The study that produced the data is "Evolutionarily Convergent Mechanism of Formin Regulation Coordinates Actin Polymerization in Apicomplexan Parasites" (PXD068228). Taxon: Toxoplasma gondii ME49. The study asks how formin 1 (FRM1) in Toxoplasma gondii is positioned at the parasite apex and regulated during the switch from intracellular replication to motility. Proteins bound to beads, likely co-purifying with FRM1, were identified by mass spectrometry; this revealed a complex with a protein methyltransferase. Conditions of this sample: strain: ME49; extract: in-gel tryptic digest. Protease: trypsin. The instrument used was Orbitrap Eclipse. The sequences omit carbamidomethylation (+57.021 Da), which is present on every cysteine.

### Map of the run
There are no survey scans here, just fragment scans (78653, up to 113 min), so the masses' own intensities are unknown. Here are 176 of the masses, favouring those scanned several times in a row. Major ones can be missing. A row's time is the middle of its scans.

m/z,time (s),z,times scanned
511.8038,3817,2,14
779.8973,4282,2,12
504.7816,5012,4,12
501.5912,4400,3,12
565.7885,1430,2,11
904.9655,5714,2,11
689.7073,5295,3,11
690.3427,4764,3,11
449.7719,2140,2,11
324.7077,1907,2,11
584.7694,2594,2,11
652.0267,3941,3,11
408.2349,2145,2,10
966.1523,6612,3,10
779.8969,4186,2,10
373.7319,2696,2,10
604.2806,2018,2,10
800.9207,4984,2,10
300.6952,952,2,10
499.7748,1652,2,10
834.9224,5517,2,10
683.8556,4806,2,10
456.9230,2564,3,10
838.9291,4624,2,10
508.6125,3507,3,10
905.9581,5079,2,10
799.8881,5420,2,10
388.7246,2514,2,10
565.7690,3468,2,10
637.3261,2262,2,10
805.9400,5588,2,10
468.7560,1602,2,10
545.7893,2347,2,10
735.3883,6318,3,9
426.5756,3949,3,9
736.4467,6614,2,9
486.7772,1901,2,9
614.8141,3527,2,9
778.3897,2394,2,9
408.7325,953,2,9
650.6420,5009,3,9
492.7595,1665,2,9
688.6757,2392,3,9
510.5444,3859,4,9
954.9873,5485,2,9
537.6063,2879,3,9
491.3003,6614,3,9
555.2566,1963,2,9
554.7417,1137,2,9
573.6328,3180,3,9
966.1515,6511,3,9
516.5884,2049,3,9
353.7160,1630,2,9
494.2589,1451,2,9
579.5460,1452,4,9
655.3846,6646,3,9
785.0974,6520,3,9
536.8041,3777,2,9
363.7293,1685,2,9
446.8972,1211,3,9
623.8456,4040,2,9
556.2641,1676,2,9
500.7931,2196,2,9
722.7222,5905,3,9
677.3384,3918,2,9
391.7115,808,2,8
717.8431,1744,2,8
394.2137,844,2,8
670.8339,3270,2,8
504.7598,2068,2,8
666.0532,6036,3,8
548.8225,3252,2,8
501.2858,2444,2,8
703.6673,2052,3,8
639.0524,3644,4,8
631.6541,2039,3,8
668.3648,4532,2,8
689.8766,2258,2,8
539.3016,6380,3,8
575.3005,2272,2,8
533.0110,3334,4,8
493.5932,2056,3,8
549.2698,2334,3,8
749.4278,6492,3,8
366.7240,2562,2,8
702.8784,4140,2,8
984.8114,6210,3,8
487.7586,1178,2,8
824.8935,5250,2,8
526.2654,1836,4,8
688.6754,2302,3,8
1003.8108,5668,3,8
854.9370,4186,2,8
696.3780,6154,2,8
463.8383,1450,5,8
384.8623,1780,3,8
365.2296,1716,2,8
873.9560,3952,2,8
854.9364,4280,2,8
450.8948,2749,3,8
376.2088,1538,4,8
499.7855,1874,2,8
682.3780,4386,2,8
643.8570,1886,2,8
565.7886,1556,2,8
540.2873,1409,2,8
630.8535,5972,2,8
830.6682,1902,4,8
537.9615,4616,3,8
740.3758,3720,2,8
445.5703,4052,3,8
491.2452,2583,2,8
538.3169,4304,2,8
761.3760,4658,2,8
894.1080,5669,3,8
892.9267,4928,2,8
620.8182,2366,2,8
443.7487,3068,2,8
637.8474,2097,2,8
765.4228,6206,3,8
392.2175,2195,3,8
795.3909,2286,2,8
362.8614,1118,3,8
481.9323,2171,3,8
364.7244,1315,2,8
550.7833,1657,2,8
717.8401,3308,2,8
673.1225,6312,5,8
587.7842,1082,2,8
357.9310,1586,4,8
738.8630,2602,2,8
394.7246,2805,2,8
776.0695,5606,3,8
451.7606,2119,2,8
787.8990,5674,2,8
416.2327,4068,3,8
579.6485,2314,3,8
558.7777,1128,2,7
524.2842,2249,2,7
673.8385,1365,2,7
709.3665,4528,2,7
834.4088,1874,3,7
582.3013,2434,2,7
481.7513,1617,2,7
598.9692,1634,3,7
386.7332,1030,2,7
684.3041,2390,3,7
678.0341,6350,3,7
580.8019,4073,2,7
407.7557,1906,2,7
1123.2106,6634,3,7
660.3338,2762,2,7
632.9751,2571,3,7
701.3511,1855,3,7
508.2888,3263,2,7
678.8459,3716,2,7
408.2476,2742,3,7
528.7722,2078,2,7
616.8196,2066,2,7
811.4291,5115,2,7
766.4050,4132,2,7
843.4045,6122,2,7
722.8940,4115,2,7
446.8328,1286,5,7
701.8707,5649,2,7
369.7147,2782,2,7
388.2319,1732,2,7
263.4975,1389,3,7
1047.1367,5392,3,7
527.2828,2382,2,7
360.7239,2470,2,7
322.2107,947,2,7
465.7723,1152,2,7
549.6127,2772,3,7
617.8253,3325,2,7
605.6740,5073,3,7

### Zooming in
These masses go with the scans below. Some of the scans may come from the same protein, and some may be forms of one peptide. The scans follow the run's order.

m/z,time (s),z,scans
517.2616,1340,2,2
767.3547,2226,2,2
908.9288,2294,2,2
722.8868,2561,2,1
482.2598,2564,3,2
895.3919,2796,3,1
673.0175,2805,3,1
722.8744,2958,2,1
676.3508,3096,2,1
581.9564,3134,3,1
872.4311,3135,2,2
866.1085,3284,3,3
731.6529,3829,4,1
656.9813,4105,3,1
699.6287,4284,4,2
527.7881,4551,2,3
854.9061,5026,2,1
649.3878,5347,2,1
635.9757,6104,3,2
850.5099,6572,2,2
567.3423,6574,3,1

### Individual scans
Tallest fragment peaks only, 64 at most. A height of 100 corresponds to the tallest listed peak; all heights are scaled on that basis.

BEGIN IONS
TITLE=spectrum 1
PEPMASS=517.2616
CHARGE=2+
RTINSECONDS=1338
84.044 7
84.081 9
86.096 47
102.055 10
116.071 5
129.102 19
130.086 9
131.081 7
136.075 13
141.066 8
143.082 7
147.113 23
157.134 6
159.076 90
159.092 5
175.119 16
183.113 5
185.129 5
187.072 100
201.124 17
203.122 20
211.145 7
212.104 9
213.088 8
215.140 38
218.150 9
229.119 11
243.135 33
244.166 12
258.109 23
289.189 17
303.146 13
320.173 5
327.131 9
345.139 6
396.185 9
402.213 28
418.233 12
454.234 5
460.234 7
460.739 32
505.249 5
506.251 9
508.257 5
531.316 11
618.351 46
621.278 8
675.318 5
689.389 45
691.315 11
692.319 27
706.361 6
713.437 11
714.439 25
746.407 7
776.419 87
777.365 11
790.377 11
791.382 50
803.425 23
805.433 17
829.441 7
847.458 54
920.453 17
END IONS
Top candidate: DAASASLEAAK
Match confidence: 0.99
Alternatives: none found
From: AP2 domain transcription factor AP2X-1 (AP2X1, S8G6D4)
Matched peaks: b2 187.072, a2 159.076, y8 776.419, y9 847.458, immonium L/I 86.096, y6 618.351, y7 689.389, internal-LE-28 215.140, internal-LE 243.135, y1 147.113, b3 258.109, y1-18 129.102, y2-17 201.124, y3 289.189, y4 418.233, y5 531.316, immonium E 102.055, y2 218.150, immonium K-17 84.081, b4-18 327.131, y1-17 130.086, internal-AA 143.082, y9-18 829.441, immonium E-18 84.044, b4 345.139, prec-18^2 508.257

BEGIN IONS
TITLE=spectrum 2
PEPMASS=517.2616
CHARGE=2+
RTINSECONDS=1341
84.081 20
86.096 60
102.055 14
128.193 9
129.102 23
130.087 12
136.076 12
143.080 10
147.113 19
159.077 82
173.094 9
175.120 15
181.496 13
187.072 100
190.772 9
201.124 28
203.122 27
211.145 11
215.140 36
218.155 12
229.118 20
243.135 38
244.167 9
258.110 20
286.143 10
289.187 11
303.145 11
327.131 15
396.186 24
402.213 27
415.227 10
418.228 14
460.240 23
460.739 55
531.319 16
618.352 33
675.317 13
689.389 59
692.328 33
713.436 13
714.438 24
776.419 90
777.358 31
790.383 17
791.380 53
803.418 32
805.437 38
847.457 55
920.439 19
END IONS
The same precursor as scan 1 and at about the same time. The peaks in common include scan 1's y2, y3, y4, y5, y6, y7, y8 and y9.
Top candidate: DAASASLEAAK
Match confidence: 0.99
Alternatives: none found
From: AP2 domain transcription factor AP2X-1 (AP2X1, S8G6D4)
Matched peaks: b2 187.072, y8 776.419, a2 159.077, immonium L/I 86.096, y7 689.389, y9 847.457, internal-LE 243.135, internal-LE-28 215.140, y6 618.352, y2-17 201.124, y1-18 129.102, immonium K-17 84.081, b3 258.110, y1 147.113, y5 531.319, b4-18 327.131, y4 418.228, immonium E 102.055, y1-17 130.087, y2 218.155, y3 289.187, y9-18^2 415.227

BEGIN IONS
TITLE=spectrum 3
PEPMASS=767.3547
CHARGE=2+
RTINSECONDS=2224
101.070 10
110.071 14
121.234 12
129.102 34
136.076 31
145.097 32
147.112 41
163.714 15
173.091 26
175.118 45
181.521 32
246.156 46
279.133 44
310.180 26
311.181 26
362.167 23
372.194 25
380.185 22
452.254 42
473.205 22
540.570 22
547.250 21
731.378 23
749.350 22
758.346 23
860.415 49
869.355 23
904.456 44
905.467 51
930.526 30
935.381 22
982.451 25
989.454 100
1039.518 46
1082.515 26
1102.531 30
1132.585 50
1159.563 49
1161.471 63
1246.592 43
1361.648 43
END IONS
Top candidate: TADSGLEEEAQVER
Match confidence: 0.99
Alternatives: none found
From: AP2 domain transcription factor AP2X-1 (AP2X1, S8G6D4)
Matched peaks: y8 989.454, y10 1159.563, y7 860.415, y1 175.118, y11 1246.592, a2 145.097, y9 1102.531, b2 173.091, prec-18^2 758.346, y6 731.378, immonium Q 101.070

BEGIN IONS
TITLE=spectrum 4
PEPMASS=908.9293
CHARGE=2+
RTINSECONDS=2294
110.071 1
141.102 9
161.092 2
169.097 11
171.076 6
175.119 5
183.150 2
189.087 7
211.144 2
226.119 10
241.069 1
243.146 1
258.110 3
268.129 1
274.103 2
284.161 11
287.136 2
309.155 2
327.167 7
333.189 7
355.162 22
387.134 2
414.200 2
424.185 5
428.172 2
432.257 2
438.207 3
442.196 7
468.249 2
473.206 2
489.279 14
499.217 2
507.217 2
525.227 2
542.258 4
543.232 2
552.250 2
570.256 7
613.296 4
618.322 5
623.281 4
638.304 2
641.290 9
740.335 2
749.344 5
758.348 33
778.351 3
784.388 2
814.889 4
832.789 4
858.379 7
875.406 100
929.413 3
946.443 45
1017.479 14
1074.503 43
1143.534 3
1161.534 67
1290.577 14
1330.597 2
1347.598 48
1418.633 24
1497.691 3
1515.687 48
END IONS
Top candidate: STLPAGESGAAPCEGVGTR
Match confidence: 0.99
Alternatives: none found
From: AP2 domain transcription factor AP2X-1 (AP2X1, S8G6D4)
Matched peaks: y8 875.406, y12 1161.534, y16 1515.687, y14 1347.598, y9 946.443, y11 1074.503, y16^2 758.348, y15 1418.633, internal-PAGE 355.162, y10 1017.479, y13 1290.577, y5 489.279, b3-18 284.161, internal-PA 169.097, internal-PAG 226.119, internal-PA-28 141.102, internal-PAGES 442.196, y8-17 858.379, b2 189.087, y3 333.189, b2-18 171.076, y6 618.322, y16-18^2 749.344, y1 175.119, y17^2 814.889, y7 778.351, internal-AGE 258.110, y16-18 1497.691, y9-17 929.413, internal-PCE 387.134, internal-GES 274.103, internal-LP 211.144, internal-PAGESG 499.217, y4 432.257, internal-SGAA 287.136, internal-LP-28 183.150, a2 161.092

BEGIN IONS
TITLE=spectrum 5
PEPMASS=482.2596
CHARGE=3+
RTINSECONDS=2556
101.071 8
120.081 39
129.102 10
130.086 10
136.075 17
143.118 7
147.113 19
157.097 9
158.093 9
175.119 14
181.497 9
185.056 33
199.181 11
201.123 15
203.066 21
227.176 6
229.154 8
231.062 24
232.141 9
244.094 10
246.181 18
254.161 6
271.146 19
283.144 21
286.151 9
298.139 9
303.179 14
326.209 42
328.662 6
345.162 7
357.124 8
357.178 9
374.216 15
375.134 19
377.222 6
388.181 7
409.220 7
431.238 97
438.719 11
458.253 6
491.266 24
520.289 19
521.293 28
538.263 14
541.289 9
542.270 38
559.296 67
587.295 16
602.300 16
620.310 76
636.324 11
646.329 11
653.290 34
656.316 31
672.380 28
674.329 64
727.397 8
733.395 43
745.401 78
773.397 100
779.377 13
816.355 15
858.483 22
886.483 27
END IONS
Top candidate: RPFGESVLQGAAGR
Match confidence: 0.99
Alternatives: none found
From: AP2 domain transcription factor AP2X-1 (AP2X1, S8G6D4)
Matched peaks: b7 773.397, y5 431.238, a7 745.401, y6 559.296, b6 674.329, immonium F 120.081, y6-17 542.270, b6-18 656.316, y7 672.380, b8 886.483, y9 858.483, b5 587.295, y4 374.216, y3 303.179, y1 175.119, a6 646.329, y13-17^2 636.324, y1-17 158.093, y2 232.141, y3-17 286.151, immonium Q 101.071, b2 254.161, b6-18^2 328.662, b4 458.253

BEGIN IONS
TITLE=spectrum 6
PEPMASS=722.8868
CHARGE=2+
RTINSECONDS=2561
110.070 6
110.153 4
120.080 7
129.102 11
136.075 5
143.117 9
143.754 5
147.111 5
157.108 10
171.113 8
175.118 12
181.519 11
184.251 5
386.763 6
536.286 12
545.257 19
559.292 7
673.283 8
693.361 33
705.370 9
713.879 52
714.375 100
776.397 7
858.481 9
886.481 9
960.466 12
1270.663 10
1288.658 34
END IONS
Same neutral mass as scan 5, at another charge and at about the same time. Recurring here: scan 5's b8, y1, y6 and y9.
Top candidate: RPFGESVLQGAAGR
Match confidence: 0.90
Alternatives: none found
From: AP2 domain transcription factor AP2X-1 (AP2X1, S8G6D4)
Matched peaks: prec-17^2 714.375, prec-18^2 713.879, y13 1288.658, y1 175.118, b10^2 536.286, y1-18 157.108, b13 1270.663, b8 886.481, y9 858.481, y6 559.292, immonium F 120.080

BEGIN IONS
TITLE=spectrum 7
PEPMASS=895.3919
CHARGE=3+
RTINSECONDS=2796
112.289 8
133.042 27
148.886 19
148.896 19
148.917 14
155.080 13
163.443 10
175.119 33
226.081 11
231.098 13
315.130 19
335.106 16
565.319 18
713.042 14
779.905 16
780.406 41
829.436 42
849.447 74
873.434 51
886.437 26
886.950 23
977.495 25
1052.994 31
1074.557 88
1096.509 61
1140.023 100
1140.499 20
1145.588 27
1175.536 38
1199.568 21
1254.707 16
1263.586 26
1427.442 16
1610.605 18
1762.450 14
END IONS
Top candidate: SSCASSGCDDGRAEVAPGAPAETIYR
Match confidence: 0.90
Alternatives: none found
From: AP2 domain transcription factor AP2X-1 (AP2X1, S8G6D4)
Matched peaks: y22^2 1140.023, y10 1074.557, y7 849.447, y21^2 1096.509, y16^2 829.436, y23^2 1175.536, y1 175.119, y20^2 1052.994, immonium C(cam) 133.042, y11 1145.588, y9 977.495, y17^2 886.950, b16 1610.605, b3 335.106, internal-ET 231.098, internal-PG 155.080

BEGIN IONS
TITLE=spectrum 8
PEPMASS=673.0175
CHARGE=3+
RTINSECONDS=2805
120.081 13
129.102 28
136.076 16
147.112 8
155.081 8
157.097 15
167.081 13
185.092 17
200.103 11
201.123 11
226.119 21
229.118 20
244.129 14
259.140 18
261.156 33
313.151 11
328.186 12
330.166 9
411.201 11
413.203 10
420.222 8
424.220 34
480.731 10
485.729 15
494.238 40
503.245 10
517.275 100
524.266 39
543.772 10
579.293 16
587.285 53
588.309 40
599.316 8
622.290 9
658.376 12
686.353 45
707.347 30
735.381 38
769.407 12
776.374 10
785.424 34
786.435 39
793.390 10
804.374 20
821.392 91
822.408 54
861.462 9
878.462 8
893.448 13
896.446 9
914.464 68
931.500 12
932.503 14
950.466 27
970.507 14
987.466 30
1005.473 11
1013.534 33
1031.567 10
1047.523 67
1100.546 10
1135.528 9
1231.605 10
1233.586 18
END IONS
Top candidate: SKTEVLQPSPGASFAPASSR
Match confidence: 0.99
Alternatives: none found
From: AP2 domain transcription factor AP2X-1 (AP2X1, S8G6D4)
Matched peaks: y5 517.275, y11 1047.523, y8 822.408, y6 588.309, b7 786.435, y11^2 524.266, y7 735.381, y10 950.466, internal-PGA 226.119, y5^2 259.140, b9 970.507, immonium F 120.081, y9 893.448, b6 658.376, b7-17 769.407, internal-QPS 313.151, y13 1231.605, internal-TEV 330.166, b18^2 878.462, y4 420.222

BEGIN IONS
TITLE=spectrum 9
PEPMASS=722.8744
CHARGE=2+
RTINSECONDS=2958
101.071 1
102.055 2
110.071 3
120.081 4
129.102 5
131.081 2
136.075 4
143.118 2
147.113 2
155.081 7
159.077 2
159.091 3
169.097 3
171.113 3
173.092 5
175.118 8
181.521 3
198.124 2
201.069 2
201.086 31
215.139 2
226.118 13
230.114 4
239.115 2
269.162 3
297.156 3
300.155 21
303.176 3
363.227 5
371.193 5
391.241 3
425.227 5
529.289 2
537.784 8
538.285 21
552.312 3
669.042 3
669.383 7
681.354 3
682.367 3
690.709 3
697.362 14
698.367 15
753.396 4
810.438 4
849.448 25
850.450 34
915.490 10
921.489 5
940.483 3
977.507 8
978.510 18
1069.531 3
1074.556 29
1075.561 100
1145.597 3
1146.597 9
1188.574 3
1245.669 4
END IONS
Compared with scan 7, this peptide measures about 1239.42 Da lighter. Shared peaks include that scan's y1, y7, y9, y10 and y11. Moved by the same mass: that scan's b16 to 371.193 (b4 here).
Top candidate: AEVAPGAPAETIYR
Match confidence: 0.99
Alternatives: none found
From: AP2 domain transcription factor AP2X-1 (AP2X1, S8G6D4)
Matched peaks: b2 201.086, y10 1074.556, y7 849.448, b3 300.155, internal-APG 226.118, y9 977.507, y1 175.118, y10^2 537.784, a2 173.092, b4 371.193, y7^2 425.227, immonium Y 136.075, internal-APGA 297.156, y4 552.312, y5 681.354, y11 1145.597, immonium E 102.055

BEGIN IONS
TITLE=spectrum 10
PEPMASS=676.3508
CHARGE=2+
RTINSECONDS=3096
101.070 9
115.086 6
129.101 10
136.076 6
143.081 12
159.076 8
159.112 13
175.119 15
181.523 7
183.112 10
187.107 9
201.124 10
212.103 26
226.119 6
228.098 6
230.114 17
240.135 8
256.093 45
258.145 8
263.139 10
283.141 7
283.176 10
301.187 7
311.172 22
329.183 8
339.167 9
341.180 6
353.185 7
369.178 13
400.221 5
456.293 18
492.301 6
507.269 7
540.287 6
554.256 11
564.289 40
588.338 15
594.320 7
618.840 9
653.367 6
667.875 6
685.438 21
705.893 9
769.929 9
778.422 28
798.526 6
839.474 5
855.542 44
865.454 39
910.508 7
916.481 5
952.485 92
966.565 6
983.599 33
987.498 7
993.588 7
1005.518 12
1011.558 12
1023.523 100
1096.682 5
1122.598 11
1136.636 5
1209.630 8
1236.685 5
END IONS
Top candidate: AASVASSTLGGFGAR
Match confidence: 0.99
Alternatives: none found
From: AP2 domain transcription factor AP2X-1 (AP2X1, S8G6D4)
Matched peaks: y11 1023.523, y10 952.485, y6 564.289, y9 865.454, y8 778.422, b3-18 212.103, b4-18 311.172, b3 230.114, y1 175.119, internal-SV-28 159.112, b2 143.081, y11-18 1005.518, y12 1122.598, internal-SV 187.107, internal-AS 159.076, internal-ASV 258.145, b4 329.183, y13 1209.630, internal-ASV-18 240.135, a4 301.187, y5 507.269, a2 115.086, b5 400.221
Apparently also in the isolation window: GESGSVSVSPQTASVIHVER [z=3] - y4 540.287, y7 839.474, y8 910.508, y9 1011.558

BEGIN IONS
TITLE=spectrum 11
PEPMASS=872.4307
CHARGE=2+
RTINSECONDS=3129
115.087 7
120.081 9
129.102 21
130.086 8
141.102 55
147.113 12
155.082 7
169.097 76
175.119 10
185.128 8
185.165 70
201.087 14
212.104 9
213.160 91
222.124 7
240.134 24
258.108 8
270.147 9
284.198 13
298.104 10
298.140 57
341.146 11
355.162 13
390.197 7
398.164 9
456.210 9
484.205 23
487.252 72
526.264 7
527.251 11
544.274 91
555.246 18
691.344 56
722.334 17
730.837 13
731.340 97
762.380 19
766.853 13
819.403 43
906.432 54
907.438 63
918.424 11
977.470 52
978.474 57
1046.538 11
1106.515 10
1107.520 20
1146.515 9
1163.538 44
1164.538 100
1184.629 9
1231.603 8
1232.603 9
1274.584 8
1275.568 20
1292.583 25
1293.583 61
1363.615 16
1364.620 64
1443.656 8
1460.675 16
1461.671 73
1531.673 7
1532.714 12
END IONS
Top candidate: VLAPAEGEASGAFGPGGEK
Match confidence: 0.99
Alternatives: none found
From: AP2 domain transcription factor AP2X-1 (AP2X1, S8G6D4)
Matched peaks: b2 213.160, y6 544.274, internal-AP 169.097, y5 487.252, a2 185.165, y11 isotope 978.474, internal-PAE 298.140, y7 691.344, internal-AP-28 141.102, y10 906.432, y11 977.470, y13 1163.538, y9 819.403, y14 1292.583, internal-APA 240.134, internal-PAEGE 484.205, y1-18 129.102, y8 762.380, internal-PAEGEA 555.246, y16 1460.675, y15 1363.615, internal-AE 201.087, internal-PAEG 355.162, b3 284.198, y16^2 730.837, y1 147.113, y6-17 527.251, internal-PGGE 341.146, y12 1106.515, internal-GPG 212.104, y13-17 1146.515, immonium F 120.081, internal-LA 185.128, internal-AEG 258.108, y1-17 130.086, y16-17 1443.656, y6-18 526.264, y4 390.197, internal-GP 155.082

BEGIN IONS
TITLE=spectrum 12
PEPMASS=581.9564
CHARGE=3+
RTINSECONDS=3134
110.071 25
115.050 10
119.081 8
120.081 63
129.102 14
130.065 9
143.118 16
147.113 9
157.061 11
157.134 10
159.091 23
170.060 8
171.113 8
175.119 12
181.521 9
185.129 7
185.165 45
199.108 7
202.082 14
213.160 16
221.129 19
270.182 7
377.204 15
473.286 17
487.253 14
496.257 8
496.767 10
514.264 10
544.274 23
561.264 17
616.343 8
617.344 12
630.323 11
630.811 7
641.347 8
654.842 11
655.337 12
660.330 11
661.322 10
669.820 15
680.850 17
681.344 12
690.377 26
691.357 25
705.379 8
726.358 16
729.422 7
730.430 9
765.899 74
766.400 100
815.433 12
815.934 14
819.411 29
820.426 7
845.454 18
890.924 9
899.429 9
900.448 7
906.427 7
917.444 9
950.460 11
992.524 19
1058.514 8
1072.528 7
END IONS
Same neutral mass as scan 11, at another charge and at about the same time. Shared peaks include that scan's b2, y1, y5, y6 and y10.
Top candidate: VLAPAEGEASGAFGPGGEK
Match confidence: 0.90
Alternatives: none found
From: AP2 domain transcription factor AP2X-1 (AP2X1, S8G6D4)
Matched peaks: immonium F 120.081, a2 185.165, y6 544.274, b2 213.160, y5 487.253, y1-18 129.102, y1 147.113, b9-18 820.426, y10 906.427

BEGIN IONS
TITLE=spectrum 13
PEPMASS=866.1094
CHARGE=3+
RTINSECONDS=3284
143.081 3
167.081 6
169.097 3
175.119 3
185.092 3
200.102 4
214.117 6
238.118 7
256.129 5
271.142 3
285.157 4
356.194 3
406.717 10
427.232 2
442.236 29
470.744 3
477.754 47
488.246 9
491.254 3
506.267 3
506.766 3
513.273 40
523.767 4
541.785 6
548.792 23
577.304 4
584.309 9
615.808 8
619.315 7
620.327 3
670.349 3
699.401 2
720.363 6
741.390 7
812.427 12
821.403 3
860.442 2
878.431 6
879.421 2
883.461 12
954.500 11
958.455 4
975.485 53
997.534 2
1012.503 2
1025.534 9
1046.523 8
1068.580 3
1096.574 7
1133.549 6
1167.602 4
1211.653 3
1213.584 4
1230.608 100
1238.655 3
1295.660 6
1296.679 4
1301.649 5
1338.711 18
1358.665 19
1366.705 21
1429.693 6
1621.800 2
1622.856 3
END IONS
Top candidate: LREAEAAAAAAAAAGAPSAPGTTGASQTR
Match confidence: 0.99
Alternatives: none found
From: AP2 domain transcription factor AP2X-1 (AP2X1, S8G6D4)
Matched peaks: y13 1230.608, y10 975.485, b10^2 477.754, b11^2 513.273, b9^2 442.236, b12^2 548.792, b16 1366.705, y15 1358.665, a16 1338.711, b9 883.461, b8 812.427, b10 954.500, b8^2 406.717, b11 1025.534, y10^2 488.246, b13^2 584.309, y13^2 615.808, y11 1046.523, y6 619.315, b12 1096.574, internal-APS-18 238.118, b7 741.390, y16 1429.693, internal-AAA 214.117, y12 1133.549, y9 878.431, internal-PS-18 167.081, b15 1295.660, y7 720.363, y14 1301.649, internal-APS 256.129, internal-AAAA 285.157, y10-17 958.455, y11^2 523.767, b13 1167.602, y13-17 1213.584, internal-AAG 200.102, y8 821.403, b14 1238.655, internal-PS 185.092, b6 670.349, y4 491.254, internal-AP 169.097, internal-AA 143.081, internal-AAAG 271.142, y1 175.119, a12 1068.580

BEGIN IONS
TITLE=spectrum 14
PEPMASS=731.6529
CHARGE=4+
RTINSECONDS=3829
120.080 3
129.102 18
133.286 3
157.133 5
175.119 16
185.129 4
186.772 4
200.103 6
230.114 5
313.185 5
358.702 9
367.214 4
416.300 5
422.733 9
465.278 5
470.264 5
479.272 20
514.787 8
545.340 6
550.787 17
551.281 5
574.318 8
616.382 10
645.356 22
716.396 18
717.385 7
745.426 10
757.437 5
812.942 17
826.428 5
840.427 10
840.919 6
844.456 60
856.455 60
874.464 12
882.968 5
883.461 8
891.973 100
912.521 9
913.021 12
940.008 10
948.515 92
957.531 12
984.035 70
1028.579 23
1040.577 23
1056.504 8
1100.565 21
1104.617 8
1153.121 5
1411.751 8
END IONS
Top candidate: KASSLSAAQLALASGRPLTPEEEAELKR
Match confidence: 0.99
Alternatives: none found
From: AP2 domain transcription factor AP2X-1 (AP2X1, S8G6D4)
Matched peaks: y16^2 891.973, y17^2 948.515, y18^2 984.035, b9 844.456, y15^2 856.455, b11 1028.579, y19^2 1040.577, b7 645.356, y9 1100.565, b10^2 479.272, b8 716.396, y9^2 550.787, y14^2 812.942, y1 175.119, y7 874.464, b19^2 isotope 913.021, b10 957.531, y17-17^2 940.008, y6 745.426, y5 616.382, b19^2 912.521, b8^2 358.702, b9^2 422.733, b6 574.318, y20^2 1104.617, y16-17^2 883.461, y12 1411.751, b11^2 514.787, internal-AQ 200.103, y4 545.340, y16-18^2 882.968, internal-LA-28 157.133, b5-17 470.264, y3 416.300, internal-SAA 230.114, internal-LA 185.129

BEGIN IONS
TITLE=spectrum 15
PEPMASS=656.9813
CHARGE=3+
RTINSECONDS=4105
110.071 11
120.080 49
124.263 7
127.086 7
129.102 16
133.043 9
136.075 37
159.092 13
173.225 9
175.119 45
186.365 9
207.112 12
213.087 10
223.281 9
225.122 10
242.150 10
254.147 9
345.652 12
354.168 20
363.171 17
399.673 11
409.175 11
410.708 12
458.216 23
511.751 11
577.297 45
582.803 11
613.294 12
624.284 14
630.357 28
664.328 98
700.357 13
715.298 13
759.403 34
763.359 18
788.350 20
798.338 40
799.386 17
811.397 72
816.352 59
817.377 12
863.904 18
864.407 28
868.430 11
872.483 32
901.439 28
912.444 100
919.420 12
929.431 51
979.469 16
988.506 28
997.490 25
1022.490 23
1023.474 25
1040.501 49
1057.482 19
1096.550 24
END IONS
Top candidate: WRDPCTLQTFSSSLDR
Match confidence: 0.99
Alternatives: none found
From: AP2 domain transcription factor AP2X-1 (AP2X1, S8G6D4)
Matched peaks: y8 912.444, y6 664.328, y7 811.397, b6 816.352, b7 929.431, immonium F 120.080, y9 1040.501, y5 577.297, y1 175.119, b6-18 798.338, a7 901.439, y9-17 1023.474, y9-18 1022.490, b3 458.216, a6 788.350, b8 1057.482, immonium W 159.092, b5 715.298, b6-18^2 399.673, internal-FSSS 409.175, y9-18^2 511.751, internal-DP 213.087, internal-LQ 242.150, immonium C(cam) 133.043

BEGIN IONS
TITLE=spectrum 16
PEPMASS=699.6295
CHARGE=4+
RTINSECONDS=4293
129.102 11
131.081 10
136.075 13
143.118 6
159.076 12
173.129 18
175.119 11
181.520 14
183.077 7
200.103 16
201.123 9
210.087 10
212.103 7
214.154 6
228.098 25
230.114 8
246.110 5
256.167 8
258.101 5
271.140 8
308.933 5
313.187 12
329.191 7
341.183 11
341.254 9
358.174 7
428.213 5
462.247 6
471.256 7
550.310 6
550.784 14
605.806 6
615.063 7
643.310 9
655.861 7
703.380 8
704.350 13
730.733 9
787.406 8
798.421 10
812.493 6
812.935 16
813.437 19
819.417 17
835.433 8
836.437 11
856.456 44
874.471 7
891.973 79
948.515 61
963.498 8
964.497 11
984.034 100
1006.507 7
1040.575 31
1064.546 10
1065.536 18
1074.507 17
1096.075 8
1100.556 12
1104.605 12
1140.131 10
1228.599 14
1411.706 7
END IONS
Relative to scan 14, the neutral mass is about 128.09 Da lighter. Shared peaks include scan 14's y9^2, y14^2, y15^2, y16^2, y17^2, y18^2, y19^2 and y20^2.
Top candidate: ASSLSAAQLALASGRPLTPEEEAELKR
Match confidence: 0.99
Alternatives: none found
From: AP2 domain transcription factor AP2X-1 (AP2X1, S8G6D4)
Matched peaks: y18^2 984.034, y16^2 891.973, y17^2 948.515, y15^2 856.456, y19^2 1040.575, b3-18 228.098, y14^2 isotope 813.437, internal-SL-28 173.129, y14^2 812.935, internal-AQ 200.103, y9^2 550.784, y20^2 1104.605, b2 159.076, y9 1100.556, internal-AQL 313.187, y1 175.119, b4-18 341.183, y21^2 1140.131, a2 131.081, internal-SL 201.123, internal-SAA 230.114, internal-ALA 256.167, internal-AAQ 271.140, internal-SAAQ 358.174, y12^3 471.256, internal-SAA-18 212.103, y7 874.471, b5-18 428.213, b3 246.110

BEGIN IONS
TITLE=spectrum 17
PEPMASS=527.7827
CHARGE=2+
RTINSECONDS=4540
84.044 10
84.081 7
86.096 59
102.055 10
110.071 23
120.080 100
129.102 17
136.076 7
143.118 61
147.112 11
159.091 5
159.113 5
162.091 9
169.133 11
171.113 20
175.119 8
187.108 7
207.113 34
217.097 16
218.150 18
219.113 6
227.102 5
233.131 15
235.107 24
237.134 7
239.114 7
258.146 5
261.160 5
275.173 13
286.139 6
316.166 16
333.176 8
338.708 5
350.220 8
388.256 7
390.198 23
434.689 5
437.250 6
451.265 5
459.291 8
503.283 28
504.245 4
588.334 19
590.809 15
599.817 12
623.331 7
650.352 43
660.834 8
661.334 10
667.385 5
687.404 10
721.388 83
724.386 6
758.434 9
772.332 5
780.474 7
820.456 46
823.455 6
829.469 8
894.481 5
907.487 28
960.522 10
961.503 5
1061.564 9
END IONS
Top candidate: FSVAFLGDAK
Match confidence: 0.99
Alternatives: none found
From: AP2 domain transcription factor AP2X-1 (AP2X1, S8G6D4)
Matched peaks: immonium F 120.080, y7 721.388, internal-VA-28 143.118, immonium L/I 86.096, y8 820.456, y6 650.352, a2 207.113, y5 503.283, y9 907.487, b2 235.107, y4 390.198, internal-VA 171.113, y2 218.150, y1-18 129.102, b2-18 217.097, b3-18 316.166, y1 147.112, y3 333.176, immonium K-17 84.081, internal-SV 187.108, internal-AF 219.113, internal-LGD 286.139, internal-FL 261.160, internal-SV-28 159.113, internal-SVA 258.146

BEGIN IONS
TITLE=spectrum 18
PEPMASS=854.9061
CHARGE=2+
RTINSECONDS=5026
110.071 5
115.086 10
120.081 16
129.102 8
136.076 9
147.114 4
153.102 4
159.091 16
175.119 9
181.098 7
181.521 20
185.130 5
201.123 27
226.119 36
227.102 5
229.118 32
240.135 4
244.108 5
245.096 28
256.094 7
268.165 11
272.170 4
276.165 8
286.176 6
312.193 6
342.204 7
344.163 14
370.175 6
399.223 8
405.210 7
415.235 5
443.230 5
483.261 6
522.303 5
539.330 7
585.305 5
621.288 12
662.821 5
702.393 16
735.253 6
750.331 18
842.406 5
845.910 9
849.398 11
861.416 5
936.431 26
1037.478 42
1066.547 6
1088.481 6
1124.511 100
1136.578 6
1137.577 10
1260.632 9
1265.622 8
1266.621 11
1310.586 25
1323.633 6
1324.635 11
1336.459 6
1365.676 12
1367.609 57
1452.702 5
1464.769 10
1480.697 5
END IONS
Top candidate: DLLGWSTSVESEETR
Match confidence: 0.99
Alternatives: none found
From: AP2 domain transcription factor AP2X-1 (AP2X1, S8G6D4)
Matched peaks: y10 1124.511, y12 1367.609, y9 1037.478, b2 229.118, a2 201.123, y8 936.431, y11 1310.586, y6 750.331, immonium W 159.091, y5 621.288, y7 849.398, prec-18^2 845.910, y1 175.119, y2 276.165, b4 399.223, b3 342.204, y3 405.210, y13 1480.697, internal-GW 244.108, b8-18 842.406, b5 585.305

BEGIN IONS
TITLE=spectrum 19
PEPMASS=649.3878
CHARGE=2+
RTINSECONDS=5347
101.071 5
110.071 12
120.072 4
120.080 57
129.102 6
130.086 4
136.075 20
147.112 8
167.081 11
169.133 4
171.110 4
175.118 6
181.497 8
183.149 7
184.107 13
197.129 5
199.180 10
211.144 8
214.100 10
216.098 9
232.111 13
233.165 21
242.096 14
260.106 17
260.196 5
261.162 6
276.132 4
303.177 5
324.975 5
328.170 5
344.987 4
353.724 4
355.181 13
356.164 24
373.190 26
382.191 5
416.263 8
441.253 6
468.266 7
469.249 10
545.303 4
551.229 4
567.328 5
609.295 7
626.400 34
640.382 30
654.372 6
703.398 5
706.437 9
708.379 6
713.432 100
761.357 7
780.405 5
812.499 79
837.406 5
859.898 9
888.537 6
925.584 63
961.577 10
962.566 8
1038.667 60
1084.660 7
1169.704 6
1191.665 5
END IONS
Top candidate: QMLLVSPLLAGR
Match confidence: 0.99
Alternatives: none found
From: AP2 domain transcription factor AP2X-1 (AP2X1, S8G6D4)
Matched peaks: y7 713.432, y8 812.499, y9 925.584, y10 1038.667, y6 626.400, prec-18^2 640.382, b3 373.190, b3-17 356.164, b2 260.106, b2-18 242.096, b3-18 355.181, a2 232.111, b4-17 469.249, y4 416.263, internal-PL 211.144, b4-18 468.266, internal-PL-28 183.149, y11 1169.704, y1 175.118, a1 101.071, y3 303.177, b5-18 567.328

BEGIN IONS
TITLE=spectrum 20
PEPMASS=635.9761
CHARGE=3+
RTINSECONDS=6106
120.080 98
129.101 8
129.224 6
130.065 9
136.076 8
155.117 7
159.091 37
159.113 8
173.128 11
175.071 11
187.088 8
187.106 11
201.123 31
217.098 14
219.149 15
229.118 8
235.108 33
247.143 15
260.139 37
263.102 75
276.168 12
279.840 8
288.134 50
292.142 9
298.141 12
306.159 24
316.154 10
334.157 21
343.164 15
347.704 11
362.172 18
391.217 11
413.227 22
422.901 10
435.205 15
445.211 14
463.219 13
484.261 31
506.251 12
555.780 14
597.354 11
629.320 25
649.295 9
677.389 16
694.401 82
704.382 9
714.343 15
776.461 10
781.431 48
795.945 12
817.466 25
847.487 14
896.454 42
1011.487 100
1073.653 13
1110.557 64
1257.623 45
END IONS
Top candidate: FDVTWFVDDSPLAHTR
Match confidence: 0.99
Alternatives: none found
From: AP2 domain transcription factor AP2X-1 (AP2X1, S8G6D4)
Matched peaks: y9 1011.487, immonium F 120.080, y6 694.401, b2 263.102, y10 1110.557, internal-TW 288.134, y7 781.431, y11 1257.623, y8 896.454, internal-TW-28 260.139, immonium W 159.091, a2 235.108, y4 484.261, internal-VT 201.123, y11^2 629.320, internal-WF-28 306.159, y3 413.227, internal-WF 334.157, b3 362.172, internal-TWF 435.205, internal-FV-28 219.149, internal-FV 247.143, y10^2 555.780, b4-18 445.211, b4 463.219, y9^2 506.251, y2 276.168, internal-VT-28 173.128, y5 597.354, y6^2 347.704, y7^2 391.217, b5 649.295

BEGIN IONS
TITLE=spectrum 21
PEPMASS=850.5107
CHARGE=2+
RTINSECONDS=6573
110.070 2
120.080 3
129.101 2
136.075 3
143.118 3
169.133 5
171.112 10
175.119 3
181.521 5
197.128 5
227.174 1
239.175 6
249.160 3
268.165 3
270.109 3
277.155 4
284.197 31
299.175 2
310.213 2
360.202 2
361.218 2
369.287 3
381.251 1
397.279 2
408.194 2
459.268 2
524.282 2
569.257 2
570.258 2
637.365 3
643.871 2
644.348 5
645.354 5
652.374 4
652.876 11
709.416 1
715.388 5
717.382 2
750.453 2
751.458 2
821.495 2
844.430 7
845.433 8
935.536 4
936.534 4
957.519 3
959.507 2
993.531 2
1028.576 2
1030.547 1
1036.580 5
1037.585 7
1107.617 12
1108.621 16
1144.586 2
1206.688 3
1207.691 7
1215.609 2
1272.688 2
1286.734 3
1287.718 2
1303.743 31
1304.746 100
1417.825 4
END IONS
Top candidate: GLLLPVATNALLYSVR
Match confidence: 0.99
Alternatives: none found
From: AP2 domain transcription factor AP2X-1 (AP2X1, S8G6D4)
Matched peaks: y12 1303.743, b3 284.197, y10 isotope 1108.621, y10 1107.617, b2 171.112, y9 1036.580, y12^2 652.374, y8 935.536, a2 143.118, internal-PVA 268.165, immonium Y 136.075, y1 175.119, y5 637.365, a4 369.287, y11 1206.688, y12-17 1286.734, y7 821.495, y12-17^2 643.871, y6 750.453, b4 397.279, y4 524.282, internal-LPV 310.213, y8-18^2 459.268, y3 361.218, internal-LPVA 381.251
Apparently also in the isolation window: LYMVAEPFPDGLADAIEAGQVNAR [z=3] - b2 277.155, y3 360.202, b3 408.194, y6 644.348, y7 715.388, y8 844.430, y9 957.519

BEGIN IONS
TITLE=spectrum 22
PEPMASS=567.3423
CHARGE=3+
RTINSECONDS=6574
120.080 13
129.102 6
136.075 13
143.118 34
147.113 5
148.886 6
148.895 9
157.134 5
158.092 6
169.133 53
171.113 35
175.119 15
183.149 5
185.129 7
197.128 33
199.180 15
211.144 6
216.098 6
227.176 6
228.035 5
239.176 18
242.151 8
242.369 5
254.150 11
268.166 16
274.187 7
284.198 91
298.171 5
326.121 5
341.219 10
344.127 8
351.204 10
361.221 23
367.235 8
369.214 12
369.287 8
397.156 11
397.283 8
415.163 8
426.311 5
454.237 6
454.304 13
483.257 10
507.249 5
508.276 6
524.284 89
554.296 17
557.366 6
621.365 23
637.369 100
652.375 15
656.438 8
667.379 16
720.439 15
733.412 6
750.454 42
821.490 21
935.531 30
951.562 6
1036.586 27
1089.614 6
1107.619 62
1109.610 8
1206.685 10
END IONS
The same neutral mass as scan 21, in a different charge state and at about the same time. The peaks in common include that scan's y5, y6, y7, y8, y9, y10, y11 and y12^2.
Top candidate: GLLLPVATNALLYSVR
Match confidence: 0.99
Alternatives: none found
From: AP2 domain transcription factor AP2X-1 (AP2X1, S8G6D4)
Matched peaks: y5 637.369, b3 284.198, y4 524.284, y10 1107.619, internal-PV-28 169.133, y6 750.454, b2 171.113, a2 143.118, internal-PV 197.128, y8 935.531, y9 1036.586, y3 361.221, y7 821.490, internal-PVATNA 554.296, internal-PVA 268.166, y1 175.119, internal-LL-28 199.180, y12^2 652.375, immonium Y 136.075, internal-PVAT 369.214, y11 1206.685, internal-PVATN 483.257, a4 369.287, b4 397.283, y2 274.187, internal-AL 185.129, y10-18 1089.614, internal-LL 227.176, y1-17 158.092, internal-TN 216.098, internal-LP 211.144, internal-AL-28 157.134, internal-LP-28 183.149

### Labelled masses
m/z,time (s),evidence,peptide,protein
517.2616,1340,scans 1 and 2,DAASASLEAAK,AP2X1
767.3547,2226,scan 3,TADSGLEEEAQVER,AP2X1
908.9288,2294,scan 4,STLPAGESGAAPCEGVGTR,AP2X1
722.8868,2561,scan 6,RPFGESVLQGAAGR,AP2X1
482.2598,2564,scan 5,RPFGESVLQGAAGR,AP2X1
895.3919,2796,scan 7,SSCASSGCDDGRAEVAPGAPAETIYR,AP2X1
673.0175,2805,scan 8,SKTEVLQPSPGASFAPASSR,AP2X1
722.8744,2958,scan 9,AEVAPGAPAETIYR,AP2X1
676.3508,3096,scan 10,AASVASSTLGGFGAR,AP2X1
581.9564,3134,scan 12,VLAPAEGEASGAFGPGGEK,AP2X1
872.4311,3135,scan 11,VLAPAEGEASGAFGPGGEK,AP2X1
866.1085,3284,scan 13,LREAEAAAAAAAAAGAPSAPGTTGASQTR,AP2X1
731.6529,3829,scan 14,KASSLSAAQLALASGRPLTPEEEAELKR,AP2X1
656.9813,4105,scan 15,WRDPCTLQTFSSSLDR,AP2X1
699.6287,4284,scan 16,ASSLSAAQLALASGRPLTPEEEAELKR,AP2X1
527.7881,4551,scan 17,FSVAFLGDAK,AP2X1
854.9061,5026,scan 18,DLLGWSTSVESEETR,AP2X1
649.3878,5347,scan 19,QMLLVSPLLAGR,AP2X1
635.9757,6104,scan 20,FDVTWFVDDSPLAHTR,AP2X1
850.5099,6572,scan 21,GLLLPVATNALLYSVR,AP2X1
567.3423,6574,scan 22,GLLLPVATNALLYSVR,AP2X1

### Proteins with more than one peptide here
- Scans 1, 2, 3, 4, 5, 6, 7, 8, 9, 10, 11, 12, 13, 14, 15, 16, 17, 18, 19, 20, 21 and 22: 18 peptides of AP2 domain transcription factor AP2X-1 (AP2X1, S8G6D4). These scans cover residues 574-592, 648-663, 712-725, 784-798, 811-824, 826-841, 873-914, 1013-1022, 1053-1064, 1077-1104, 1134-1162, 1178-1216, 1240-1250 and 1278-1292 of its 1292 residues.